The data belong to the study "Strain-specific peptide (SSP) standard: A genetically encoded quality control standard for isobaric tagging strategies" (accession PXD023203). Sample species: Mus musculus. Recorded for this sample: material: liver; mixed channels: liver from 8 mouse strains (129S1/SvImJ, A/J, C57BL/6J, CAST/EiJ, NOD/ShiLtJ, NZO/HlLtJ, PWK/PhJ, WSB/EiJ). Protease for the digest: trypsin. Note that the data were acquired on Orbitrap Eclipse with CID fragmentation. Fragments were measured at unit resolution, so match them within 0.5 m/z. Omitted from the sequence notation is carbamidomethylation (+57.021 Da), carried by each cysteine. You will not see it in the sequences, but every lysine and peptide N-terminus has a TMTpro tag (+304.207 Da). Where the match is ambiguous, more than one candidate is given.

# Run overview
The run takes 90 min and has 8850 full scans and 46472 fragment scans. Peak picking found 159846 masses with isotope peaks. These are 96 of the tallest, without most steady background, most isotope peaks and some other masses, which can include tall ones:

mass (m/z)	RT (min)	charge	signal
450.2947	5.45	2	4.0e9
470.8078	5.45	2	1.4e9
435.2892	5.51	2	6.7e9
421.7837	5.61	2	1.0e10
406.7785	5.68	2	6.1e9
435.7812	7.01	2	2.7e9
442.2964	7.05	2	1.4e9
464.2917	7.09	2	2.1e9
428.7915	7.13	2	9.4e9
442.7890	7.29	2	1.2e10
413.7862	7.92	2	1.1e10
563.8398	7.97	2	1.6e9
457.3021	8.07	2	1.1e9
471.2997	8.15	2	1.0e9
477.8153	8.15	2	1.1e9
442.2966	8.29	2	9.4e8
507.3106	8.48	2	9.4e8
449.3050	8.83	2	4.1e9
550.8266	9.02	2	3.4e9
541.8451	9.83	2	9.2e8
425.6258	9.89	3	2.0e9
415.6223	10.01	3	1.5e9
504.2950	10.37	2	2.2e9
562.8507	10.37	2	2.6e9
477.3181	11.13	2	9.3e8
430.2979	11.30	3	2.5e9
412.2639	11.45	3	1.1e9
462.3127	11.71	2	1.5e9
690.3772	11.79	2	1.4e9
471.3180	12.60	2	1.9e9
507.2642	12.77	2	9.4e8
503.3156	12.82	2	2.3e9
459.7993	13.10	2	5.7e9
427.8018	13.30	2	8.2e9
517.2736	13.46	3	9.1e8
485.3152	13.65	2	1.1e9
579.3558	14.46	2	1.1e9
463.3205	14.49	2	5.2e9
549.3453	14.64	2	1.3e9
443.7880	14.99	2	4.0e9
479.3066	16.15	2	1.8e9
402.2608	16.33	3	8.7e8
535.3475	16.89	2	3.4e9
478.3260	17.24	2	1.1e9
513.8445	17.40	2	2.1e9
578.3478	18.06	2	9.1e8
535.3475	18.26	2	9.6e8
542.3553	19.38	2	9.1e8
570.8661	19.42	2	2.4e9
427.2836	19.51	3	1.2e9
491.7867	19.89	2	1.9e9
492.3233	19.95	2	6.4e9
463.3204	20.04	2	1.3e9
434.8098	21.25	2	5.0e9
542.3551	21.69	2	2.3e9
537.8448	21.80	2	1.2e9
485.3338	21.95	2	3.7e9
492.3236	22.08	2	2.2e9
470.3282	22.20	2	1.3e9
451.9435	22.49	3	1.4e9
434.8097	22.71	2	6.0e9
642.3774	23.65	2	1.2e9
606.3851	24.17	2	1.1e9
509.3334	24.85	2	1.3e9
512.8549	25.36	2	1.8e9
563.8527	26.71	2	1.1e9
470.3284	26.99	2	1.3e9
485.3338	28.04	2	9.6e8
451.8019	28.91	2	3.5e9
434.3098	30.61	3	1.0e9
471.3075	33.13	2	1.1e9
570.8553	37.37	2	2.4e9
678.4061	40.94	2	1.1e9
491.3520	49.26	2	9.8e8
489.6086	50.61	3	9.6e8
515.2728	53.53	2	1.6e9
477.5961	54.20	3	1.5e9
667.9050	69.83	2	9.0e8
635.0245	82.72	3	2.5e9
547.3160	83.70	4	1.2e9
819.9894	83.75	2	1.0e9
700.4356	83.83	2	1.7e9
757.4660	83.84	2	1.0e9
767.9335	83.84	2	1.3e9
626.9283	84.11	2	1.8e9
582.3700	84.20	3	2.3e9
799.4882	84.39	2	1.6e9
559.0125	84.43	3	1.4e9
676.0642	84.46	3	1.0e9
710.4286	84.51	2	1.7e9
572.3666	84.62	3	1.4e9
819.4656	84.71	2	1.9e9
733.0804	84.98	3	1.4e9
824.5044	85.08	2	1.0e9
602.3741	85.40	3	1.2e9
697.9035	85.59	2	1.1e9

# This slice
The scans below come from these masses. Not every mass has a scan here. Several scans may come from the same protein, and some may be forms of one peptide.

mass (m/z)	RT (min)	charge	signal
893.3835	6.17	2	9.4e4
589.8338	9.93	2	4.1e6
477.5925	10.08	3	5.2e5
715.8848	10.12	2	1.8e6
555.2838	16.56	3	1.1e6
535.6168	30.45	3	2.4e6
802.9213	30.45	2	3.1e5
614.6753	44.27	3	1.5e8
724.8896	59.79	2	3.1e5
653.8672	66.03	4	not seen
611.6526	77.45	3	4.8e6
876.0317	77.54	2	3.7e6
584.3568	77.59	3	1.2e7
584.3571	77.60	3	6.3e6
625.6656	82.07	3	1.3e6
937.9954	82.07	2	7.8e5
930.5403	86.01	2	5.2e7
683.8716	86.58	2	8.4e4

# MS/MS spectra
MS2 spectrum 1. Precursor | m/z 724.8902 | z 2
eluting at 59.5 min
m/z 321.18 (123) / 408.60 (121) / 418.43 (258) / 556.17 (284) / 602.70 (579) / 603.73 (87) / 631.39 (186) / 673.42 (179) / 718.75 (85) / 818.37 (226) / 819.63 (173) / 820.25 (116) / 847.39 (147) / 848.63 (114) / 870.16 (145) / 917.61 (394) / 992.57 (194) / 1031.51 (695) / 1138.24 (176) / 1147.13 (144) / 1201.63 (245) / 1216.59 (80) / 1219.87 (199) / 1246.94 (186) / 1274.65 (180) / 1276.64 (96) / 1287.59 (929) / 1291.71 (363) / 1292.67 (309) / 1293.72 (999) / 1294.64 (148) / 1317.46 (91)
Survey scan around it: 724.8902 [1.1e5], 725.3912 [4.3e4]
Candidate: INVSEYTYR
Posterior probability: 99%
From: Guanylate cyclase soluble subunit beta-1 (Gucy1b1, O54865)
Peak labels: 602.70 -> y_4, 818.37 -> y_6, 917.61 -> y_7, 1031.51 -> y_8, 418.43 -> b_1, 631.39 -> b_3, 847.39 -> b_5, 1274.65 -> b_8, 321.18 -> y_2-NH3, 992.57 -> b_6-H2O, 603.73 -> y_4 13C

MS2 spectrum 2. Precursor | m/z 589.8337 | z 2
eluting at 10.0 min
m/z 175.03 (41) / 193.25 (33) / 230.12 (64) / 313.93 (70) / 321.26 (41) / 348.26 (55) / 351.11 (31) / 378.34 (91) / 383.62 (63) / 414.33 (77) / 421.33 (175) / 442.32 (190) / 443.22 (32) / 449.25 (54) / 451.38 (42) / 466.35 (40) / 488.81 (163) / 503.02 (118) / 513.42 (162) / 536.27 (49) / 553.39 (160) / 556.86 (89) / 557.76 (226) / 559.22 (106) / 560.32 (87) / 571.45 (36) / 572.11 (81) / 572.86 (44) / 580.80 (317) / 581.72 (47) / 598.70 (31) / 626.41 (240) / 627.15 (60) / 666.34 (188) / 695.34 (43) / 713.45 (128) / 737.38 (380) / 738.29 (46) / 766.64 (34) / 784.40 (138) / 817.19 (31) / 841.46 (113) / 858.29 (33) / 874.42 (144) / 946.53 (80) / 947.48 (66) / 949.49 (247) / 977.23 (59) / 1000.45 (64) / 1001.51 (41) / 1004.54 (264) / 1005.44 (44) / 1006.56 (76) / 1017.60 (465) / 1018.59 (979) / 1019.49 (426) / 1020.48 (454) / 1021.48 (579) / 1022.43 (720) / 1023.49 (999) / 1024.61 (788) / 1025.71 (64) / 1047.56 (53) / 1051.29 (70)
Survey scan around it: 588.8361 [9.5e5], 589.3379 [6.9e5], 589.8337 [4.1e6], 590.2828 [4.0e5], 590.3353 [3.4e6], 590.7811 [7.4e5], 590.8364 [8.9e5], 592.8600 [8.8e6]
Candidate: HALSAGYR
Posterior probability: 99%
From: Aldo-keto reductase family 1 member A1 (Akr1a1, Q9JII6)
Peak labels: 175.03 -> y_1, 466.35 -> y_4, 553.39 -> y_5, 666.34 -> y_6, 737.38 -> y_7, 442.32 -> b_1, 513.42 -> b_2, 626.41 -> b_3, 713.45 -> b_4, 784.40 -> b_5, 841.46 -> b_6, 421.33 -> b_6^2, 1004.54 -> b_7, 503.02 -> b_7^2, 321.26 -> y_2-NH3, 449.25 -> y_4-NH3, 536.27 -> y_5-NH3, 695.34 -> b_4-H2O, 414.33 -> a_1, 580.80 -> prec-H2O^2, 443.22 -> b_1 13C, 738.29 -> y_7 13C, 1005.44 -> b_7 13C

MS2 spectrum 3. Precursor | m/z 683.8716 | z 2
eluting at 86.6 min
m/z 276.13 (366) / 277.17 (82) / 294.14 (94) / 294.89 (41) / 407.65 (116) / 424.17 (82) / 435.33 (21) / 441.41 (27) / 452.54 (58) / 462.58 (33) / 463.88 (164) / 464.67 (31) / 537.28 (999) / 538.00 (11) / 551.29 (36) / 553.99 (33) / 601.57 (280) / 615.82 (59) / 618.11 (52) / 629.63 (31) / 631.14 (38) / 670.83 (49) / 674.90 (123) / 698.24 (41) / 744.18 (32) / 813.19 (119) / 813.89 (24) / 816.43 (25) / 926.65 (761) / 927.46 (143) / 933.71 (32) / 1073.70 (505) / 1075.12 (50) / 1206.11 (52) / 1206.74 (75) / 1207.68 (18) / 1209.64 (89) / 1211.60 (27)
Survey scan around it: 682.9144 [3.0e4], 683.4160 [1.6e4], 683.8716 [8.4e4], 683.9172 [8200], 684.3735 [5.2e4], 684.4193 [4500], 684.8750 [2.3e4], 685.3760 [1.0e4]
Candidate: FVFDIFQF
Posterior probability: 99%
From: UDP-N-acetylhexosamine pyrophosphorylase (Uap1, Q91YN5)
Peak labels: 294.14 -> y_2, 441.41 -> y_3, 816.43 -> y_6, 551.29 -> b_2, 698.24 -> b_3, 813.19 -> b_4, 926.65 -> b_5, 1073.70 -> b_6, 276.13 -> y_2-H2O, 537.28 -> y_4-NH3, 424.17 -> a_1 or y_3-NH3, 674.90 -> prec-H2O^2, 927.46 -> b_5 13C

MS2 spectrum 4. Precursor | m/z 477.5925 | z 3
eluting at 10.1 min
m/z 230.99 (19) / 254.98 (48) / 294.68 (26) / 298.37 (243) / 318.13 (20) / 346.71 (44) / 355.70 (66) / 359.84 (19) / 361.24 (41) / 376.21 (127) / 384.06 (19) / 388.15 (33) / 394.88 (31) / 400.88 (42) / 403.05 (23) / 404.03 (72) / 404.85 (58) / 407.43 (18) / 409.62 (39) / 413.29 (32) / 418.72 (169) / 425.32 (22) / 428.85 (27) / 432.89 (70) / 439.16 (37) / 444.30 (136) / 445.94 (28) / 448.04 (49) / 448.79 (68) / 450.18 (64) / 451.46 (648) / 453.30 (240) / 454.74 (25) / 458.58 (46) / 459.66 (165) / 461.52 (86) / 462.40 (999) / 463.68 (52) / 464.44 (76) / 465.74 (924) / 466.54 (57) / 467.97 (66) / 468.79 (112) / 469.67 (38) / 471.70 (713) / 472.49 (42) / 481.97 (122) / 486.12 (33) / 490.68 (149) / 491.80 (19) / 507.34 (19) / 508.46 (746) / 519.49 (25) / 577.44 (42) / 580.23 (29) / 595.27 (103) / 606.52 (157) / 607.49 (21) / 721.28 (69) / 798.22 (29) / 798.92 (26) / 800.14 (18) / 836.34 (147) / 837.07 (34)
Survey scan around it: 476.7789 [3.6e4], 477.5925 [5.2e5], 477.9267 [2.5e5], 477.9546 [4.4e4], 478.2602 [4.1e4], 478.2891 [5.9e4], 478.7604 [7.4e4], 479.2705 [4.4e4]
Candidate: ATEDDSGK
Posterior probability: 99%
From: Trans-Golgi network integral membrane protein 2 (Tgoln2, Q62314) (or a close relative)
Peak labels: 451.46 -> y_1, 508.46 -> y_2, 595.27 -> y_3, 298.37 -> y_3^2, 355.70 -> y_4^2, 413.29 -> y_5^2, 376.21 -> b_1, 606.52 -> b_3, 721.28 -> b_4, 836.34 -> b_5, 418.72 -> b_5^2, 462.40 -> b_6^2, 490.68 -> b_7^2, 468.79 -> y_6-H2O^2, 453.30 -> b_6-H2O^2, 481.97 -> b_7-H2O^2, 471.70 -> prec-H2O^3, 607.49 -> b_3 13C

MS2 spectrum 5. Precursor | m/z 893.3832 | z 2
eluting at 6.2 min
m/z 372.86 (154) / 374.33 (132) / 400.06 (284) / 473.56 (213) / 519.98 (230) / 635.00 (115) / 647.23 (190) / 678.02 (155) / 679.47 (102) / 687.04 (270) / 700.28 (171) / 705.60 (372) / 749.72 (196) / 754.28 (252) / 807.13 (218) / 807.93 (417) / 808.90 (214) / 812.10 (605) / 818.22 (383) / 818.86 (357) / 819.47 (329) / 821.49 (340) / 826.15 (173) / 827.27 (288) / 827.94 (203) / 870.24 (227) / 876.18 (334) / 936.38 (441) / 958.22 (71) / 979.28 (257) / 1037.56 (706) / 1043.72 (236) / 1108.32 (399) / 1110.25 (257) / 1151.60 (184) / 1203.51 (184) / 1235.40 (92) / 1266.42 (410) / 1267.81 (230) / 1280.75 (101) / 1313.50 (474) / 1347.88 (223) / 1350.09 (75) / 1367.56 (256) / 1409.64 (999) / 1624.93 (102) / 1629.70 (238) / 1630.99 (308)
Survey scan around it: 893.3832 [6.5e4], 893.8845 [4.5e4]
Candidate: NTGTEETNEEDEN
Posterior probability: 99%
From: Guanylate cyclase soluble subunit beta-1 (Gucy1b1, O54865)
Peak labels: 979.28 -> y_8, 1108.32 -> y_9, 1266.42 -> y_11, 1367.56 -> y_12, 936.38 -> b_6, 1037.56 -> b_7, 1151.60 -> b_8, 1409.64 -> b_10

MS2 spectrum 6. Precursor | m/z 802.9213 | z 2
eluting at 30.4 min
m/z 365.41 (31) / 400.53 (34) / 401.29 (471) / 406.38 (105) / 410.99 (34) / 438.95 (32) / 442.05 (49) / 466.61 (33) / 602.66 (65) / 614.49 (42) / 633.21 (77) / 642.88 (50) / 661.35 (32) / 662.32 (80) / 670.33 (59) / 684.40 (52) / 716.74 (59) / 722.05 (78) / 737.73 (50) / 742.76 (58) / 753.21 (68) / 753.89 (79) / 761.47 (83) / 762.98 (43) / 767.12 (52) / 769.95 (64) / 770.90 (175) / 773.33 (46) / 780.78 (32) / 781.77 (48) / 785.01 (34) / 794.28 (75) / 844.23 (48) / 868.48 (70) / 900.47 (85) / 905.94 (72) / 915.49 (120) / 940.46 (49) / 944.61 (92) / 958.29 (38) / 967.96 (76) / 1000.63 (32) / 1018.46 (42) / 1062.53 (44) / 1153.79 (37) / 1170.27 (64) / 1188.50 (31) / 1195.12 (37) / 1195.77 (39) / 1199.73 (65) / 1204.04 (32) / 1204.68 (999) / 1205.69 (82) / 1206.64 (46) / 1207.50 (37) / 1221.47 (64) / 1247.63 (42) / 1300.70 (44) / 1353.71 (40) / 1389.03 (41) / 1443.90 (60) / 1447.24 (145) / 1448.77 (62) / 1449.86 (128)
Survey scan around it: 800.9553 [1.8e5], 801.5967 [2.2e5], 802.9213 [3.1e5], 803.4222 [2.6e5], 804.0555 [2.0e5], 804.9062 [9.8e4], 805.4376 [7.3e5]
Candidate: THFAASVADPER
Posterior probability: 99%
From: Acyl-CoA synthetase short-chain family member 3, mitochondrial (Acss3, Q14DH7)
Peak labels: 401.29 -> y_3, 915.49 -> y_9, 1062.53 -> y_10, 1199.73 -> y_11, 406.38 -> b_1, 761.47 -> b_4, 1204.68 -> b_9, 1000.63 -> b_7-H2O, 662.32 -> a_3, 1205.69 -> b_9 13C

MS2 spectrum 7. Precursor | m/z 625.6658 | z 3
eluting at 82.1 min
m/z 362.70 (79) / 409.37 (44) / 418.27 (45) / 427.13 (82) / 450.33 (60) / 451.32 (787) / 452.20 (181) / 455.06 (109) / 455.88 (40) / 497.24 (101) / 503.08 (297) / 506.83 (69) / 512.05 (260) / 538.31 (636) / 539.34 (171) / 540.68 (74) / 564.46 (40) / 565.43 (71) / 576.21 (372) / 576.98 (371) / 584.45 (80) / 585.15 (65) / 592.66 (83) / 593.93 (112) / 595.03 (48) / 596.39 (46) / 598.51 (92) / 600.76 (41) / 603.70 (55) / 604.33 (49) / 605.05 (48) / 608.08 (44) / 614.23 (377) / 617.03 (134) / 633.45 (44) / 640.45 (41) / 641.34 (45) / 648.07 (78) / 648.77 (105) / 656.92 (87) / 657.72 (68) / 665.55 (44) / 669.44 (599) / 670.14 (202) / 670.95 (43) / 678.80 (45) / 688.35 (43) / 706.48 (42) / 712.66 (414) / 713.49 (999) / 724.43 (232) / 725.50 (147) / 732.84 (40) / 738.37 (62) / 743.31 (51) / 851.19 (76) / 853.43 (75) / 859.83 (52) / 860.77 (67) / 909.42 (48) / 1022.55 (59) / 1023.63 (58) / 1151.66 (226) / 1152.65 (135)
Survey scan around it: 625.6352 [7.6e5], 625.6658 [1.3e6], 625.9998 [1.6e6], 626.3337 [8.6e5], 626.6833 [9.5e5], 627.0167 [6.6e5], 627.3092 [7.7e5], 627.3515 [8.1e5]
Candidate: CDVETLEWSK
Posterior probability: 99%
From: Acyl-CoA synthetase short-chain family member 3, mitochondrial (Acss3, Q14DH7)
Peak labels: 451.32 -> y_1, 538.31 -> y_2, 724.43 -> y_3, 853.43 -> y_4, 648.77 -> y_8^2, 909.42 -> b_5, 455.06 -> b_5^2, 1022.55 -> b_6, 512.05 -> b_6^2, 1151.66 -> b_7, 576.21 -> b_7^2, 669.44 -> b_8^2, 712.66 -> b_9^2, 452.20 -> y_1 13C, 539.34 -> y_2 13C, 1152.65 -> b_7 13C

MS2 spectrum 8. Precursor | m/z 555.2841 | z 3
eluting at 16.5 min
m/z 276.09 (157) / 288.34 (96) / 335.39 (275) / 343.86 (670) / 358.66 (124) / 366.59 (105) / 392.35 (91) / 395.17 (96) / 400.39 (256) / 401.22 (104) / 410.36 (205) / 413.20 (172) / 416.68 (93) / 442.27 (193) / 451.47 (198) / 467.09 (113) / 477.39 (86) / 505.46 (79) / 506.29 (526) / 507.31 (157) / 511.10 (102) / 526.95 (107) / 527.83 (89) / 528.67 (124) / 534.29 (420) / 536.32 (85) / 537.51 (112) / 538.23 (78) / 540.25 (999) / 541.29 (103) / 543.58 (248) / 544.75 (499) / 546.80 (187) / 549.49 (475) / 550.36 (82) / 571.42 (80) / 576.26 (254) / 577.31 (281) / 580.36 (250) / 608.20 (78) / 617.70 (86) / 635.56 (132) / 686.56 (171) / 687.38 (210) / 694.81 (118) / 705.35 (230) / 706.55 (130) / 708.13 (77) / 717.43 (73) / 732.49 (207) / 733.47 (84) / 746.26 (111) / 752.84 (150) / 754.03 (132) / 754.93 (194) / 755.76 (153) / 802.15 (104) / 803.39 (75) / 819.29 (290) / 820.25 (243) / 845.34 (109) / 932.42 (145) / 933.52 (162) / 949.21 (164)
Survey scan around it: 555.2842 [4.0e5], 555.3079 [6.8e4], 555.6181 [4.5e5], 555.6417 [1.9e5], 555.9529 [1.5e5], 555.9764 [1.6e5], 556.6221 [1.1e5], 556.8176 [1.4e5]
Candidate: SNPT[+27.9949]LNEYHTR
Posterior probability: 70%
Other possibilities: S[+27.9949]NPTLNEYHTR (20%); other (10%)
From: Apolipoprotein A-I (Apoa1, Q00623)
Peak labels, assuming the first: 276.09 -> y_2, 413.20 -> y_3, 576.26 -> y_4, 705.35 -> y_5, 819.29 -> y_6, 410.36 -> y_6^2, 932.42 -> y_7, 506.29 -> b_2, 544.75 -> b_7^2, 694.81 -> b_9^2, 395.17 -> y_3-H2O, 549.49 -> prec-H2O^3, 507.31 -> b_2 13C, 706.55 -> y_5 13C

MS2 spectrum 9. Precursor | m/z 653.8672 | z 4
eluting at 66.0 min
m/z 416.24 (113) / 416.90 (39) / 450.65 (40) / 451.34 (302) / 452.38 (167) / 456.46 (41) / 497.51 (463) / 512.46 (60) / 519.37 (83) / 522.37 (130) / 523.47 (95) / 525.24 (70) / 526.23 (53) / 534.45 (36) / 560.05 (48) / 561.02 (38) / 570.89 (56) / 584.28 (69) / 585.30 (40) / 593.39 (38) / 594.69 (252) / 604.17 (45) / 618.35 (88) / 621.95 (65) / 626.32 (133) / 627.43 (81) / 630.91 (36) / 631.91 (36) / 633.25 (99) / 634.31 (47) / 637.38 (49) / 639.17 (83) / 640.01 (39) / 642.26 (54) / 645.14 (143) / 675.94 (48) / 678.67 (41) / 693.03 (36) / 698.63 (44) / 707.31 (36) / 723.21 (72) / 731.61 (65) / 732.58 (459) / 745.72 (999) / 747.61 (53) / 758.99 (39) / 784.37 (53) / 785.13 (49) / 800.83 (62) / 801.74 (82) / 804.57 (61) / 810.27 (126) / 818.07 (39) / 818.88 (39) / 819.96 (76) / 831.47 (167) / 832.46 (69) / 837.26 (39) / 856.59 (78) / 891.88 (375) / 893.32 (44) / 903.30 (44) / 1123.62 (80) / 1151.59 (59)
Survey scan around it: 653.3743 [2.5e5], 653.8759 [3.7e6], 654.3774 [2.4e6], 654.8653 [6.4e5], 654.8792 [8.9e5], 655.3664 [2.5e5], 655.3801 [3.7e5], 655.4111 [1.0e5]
Candidate: DVVNVYEPQLQHHVAQK
Posterior probability: 98%
From: UDP-N-acetylhexosamine pyrophosphorylase (Uap1, Q91YN5)
Peak labels: 451.34 -> y_1, 1151.59 -> y_7, 633.25 -> y_8^2, 745.72 -> y_10^2, 497.51 -> y_10^3, 810.27 -> y_11^2, 891.88 -> y_12^2, 594.69 -> y_12^3, 519.37 -> b_2, 618.35 -> b_3, 732.58 -> b_4, 831.47 -> b_5, 416.24 -> b_5^2, 1123.62 -> b_7, 832.46 -> b_5 13C

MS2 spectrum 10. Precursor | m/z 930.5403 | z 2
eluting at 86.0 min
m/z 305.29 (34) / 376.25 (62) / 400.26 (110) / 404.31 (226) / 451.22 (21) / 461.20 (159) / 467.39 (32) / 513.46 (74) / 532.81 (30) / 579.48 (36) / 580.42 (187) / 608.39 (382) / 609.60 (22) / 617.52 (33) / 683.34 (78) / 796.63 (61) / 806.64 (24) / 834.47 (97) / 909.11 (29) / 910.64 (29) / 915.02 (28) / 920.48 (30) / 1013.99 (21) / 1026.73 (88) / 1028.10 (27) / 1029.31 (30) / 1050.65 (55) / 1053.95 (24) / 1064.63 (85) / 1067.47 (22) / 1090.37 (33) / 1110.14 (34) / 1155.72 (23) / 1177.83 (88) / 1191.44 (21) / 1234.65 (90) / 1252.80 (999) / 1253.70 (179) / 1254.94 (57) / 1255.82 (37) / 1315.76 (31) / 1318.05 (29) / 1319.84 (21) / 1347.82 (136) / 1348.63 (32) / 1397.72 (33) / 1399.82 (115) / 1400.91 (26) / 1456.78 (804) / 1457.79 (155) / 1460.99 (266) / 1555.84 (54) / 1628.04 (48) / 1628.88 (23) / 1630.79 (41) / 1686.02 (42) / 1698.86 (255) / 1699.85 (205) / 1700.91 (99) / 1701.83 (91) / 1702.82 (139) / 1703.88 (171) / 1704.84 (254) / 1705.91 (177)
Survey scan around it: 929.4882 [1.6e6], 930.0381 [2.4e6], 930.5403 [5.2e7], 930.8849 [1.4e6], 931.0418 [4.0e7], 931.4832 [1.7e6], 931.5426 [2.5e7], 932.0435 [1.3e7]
Candidate: VGFPEVMLGILPGAR
Posterior probability: 99%
From: Peroxisomal bifunctional enzyme (Ehhadh, Q9DBM2)
Peak labels: 400.26 -> y_4, 513.46 -> y_5, 683.34 -> y_7, 796.63 -> y_8, 1026.73 -> y_10, 1155.72 -> y_11, 1252.80 -> y_12, 1399.82 -> y_13, 1456.78 -> y_14, 404.31 -> b_1, 461.20 -> b_2, 608.39 -> b_3, 834.47 -> b_5, 1064.63 -> b_7, 1177.83 -> b_8, 1234.65 -> b_9, 1347.82 -> b_10, 1460.99 -> b_11, 1686.02 -> b_14, 910.64 -> y_9-NH3, 376.25 -> a_1, 580.42 -> a_3, 806.64 -> a_5, 1319.84 -> a_10, 1253.70 -> y_12 13C, 1348.63 -> b_10 13C, 1400.91 -> y_13 13C, 1457.79 -> y_14 13C

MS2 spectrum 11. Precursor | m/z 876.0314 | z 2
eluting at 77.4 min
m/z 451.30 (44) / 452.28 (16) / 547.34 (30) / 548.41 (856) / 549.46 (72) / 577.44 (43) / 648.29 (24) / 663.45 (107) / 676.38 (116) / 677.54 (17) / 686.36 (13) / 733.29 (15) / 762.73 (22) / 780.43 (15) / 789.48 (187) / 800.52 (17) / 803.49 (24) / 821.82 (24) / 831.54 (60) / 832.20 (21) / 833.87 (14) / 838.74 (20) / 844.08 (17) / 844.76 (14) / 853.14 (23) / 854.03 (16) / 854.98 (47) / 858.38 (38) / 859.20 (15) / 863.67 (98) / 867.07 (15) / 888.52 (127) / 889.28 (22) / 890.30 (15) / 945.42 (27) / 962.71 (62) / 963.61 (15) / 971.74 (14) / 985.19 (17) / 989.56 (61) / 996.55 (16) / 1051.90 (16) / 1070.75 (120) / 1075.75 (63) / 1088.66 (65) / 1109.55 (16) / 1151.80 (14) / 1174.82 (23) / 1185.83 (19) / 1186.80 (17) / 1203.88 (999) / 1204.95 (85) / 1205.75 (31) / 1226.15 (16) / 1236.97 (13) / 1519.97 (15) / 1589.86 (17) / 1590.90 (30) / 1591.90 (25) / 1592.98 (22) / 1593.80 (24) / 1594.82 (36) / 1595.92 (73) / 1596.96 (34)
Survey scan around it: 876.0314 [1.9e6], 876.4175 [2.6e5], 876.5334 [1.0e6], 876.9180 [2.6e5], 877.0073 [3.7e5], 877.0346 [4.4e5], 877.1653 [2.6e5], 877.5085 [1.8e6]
Candidate: GSQVLVTVDPK
Posterior probability: 99%
From: Pyruvate kinase PKLR (Pklr, P53657)
Peak labels: 451.30 -> y_1, 548.41 -> y_2, 663.45 -> y_3, 762.73 -> y_4, 863.67 -> y_5, 962.71 -> y_6, 1075.75 -> y_7, 1174.82 -> y_8, 577.44 -> b_3, 676.38 -> b_4, 789.48 -> b_5, 888.52 -> b_6, 989.56 -> b_7, 1088.66 -> b_8, 1203.88 -> b_9, 1070.75 -> b_8-H2O, 648.29 -> a_4, 452.28 -> y_1 13C, 677.54 -> b_4 13C, 963.61 -> y_6 13C, 1204.95 -> b_9 13C

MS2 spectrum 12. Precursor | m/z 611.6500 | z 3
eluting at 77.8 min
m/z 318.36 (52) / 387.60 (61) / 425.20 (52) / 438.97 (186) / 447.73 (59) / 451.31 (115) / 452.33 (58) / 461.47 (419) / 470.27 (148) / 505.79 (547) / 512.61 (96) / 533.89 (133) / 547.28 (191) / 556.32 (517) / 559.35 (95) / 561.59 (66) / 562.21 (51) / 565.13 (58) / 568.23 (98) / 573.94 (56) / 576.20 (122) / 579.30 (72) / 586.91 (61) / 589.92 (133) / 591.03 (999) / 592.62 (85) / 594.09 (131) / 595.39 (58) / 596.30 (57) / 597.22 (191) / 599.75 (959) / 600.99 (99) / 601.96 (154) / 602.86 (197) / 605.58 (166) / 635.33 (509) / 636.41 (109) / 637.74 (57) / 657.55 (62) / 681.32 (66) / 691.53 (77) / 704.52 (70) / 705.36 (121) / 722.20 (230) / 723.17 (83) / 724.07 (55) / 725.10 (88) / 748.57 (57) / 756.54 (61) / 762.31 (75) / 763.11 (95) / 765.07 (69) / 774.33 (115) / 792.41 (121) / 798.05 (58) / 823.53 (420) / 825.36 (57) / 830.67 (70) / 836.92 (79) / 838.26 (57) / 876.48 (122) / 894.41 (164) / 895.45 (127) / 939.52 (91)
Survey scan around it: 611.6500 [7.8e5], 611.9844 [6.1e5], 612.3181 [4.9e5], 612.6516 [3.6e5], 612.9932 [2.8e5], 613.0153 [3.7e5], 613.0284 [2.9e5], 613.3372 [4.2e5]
Candidate: EAAESFATSPLSYR
Posterior probability: 99%
From: Pyruvate kinase PKLR (Pklr, P53657)
Peak labels: 425.20 -> y_3, 635.33 -> y_5, 722.20 -> y_6, 823.53 -> y_7, 894.41 -> y_8, 447.73 -> y_8^2, 576.20 -> b_3, 792.41 -> b_5, 939.52 -> b_6, 505.79 -> b_7^2, 556.32 -> b_8^2, 599.75 -> b_9^2, 748.57 -> b_12^2, 774.33 -> b_5-H2O, 547.28 -> b_8-H2O^2, 591.03 -> b_9-H2O^2, 636.41 -> y_5 13C, 723.17 -> y_6 13C

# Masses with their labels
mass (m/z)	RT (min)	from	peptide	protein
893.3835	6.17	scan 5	NTGTEETNEEDEN	Gucy1b1
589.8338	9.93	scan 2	HALSAGYR	Akr1a1
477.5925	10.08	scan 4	ATEDDSGK	Tgoln2 (or a close relative)
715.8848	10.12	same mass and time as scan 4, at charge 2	ATEDDSGK	Tgoln2 (or a close relative)
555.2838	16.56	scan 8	SNPT[+27.9949]LNEYHTR (site uncertain)	Apoa1
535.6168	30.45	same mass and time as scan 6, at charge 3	THFAASVADPER	Acss3
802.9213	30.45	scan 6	THFAASVADPER	Acss3
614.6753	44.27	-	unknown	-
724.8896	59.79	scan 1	INVSEYTYR	Gucy1b1
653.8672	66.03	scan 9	DVVNVYEPQLQHHVAQK	Uap1
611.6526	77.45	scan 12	EAAESFATSPLSYR	Pklr
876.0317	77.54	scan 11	GSQVLVTVDPK	Pklr
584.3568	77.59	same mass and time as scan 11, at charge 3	GSQVLVTVDPK	Pklr
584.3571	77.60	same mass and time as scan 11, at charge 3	GSQVLVTVDPK	Pklr
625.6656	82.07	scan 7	CDVETLEWSK	Acss3
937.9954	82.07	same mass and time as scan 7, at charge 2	CDVETLEWSK	Acss3
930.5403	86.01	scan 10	VGFPEVMLGILPGAR	Ehhadh
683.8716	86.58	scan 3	FVFDIFQF	Uap1

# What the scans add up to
- Scans 1 and 5: 2 peptides of Guanylate cyclase soluble subunit beta-1 (Gucy1b1, O54865). These scans cover residues 562-570 and 608-620 of its 620 residues.
- Scans 3 and 9: 2 peptides of UDP-N-acetylhexosamine pyrophosphorylase (Uap1, Q91YN5). These scans cover residues 340-356 and 381-388 of its 522 residues.
- Scans 6 and 7: 2 peptides of Acyl-CoA synthetase short-chain family member 3, mitochondrial (Acss3, Q14DH7). These scans cover residues 59-70 and 423-432 of its 682 residues.
- Scans 11 and 12: 2 peptides of Pyruvate kinase PKLR (Pklr, P53657). These scans cover residues 136-149 and 180-190 of its 574 residues.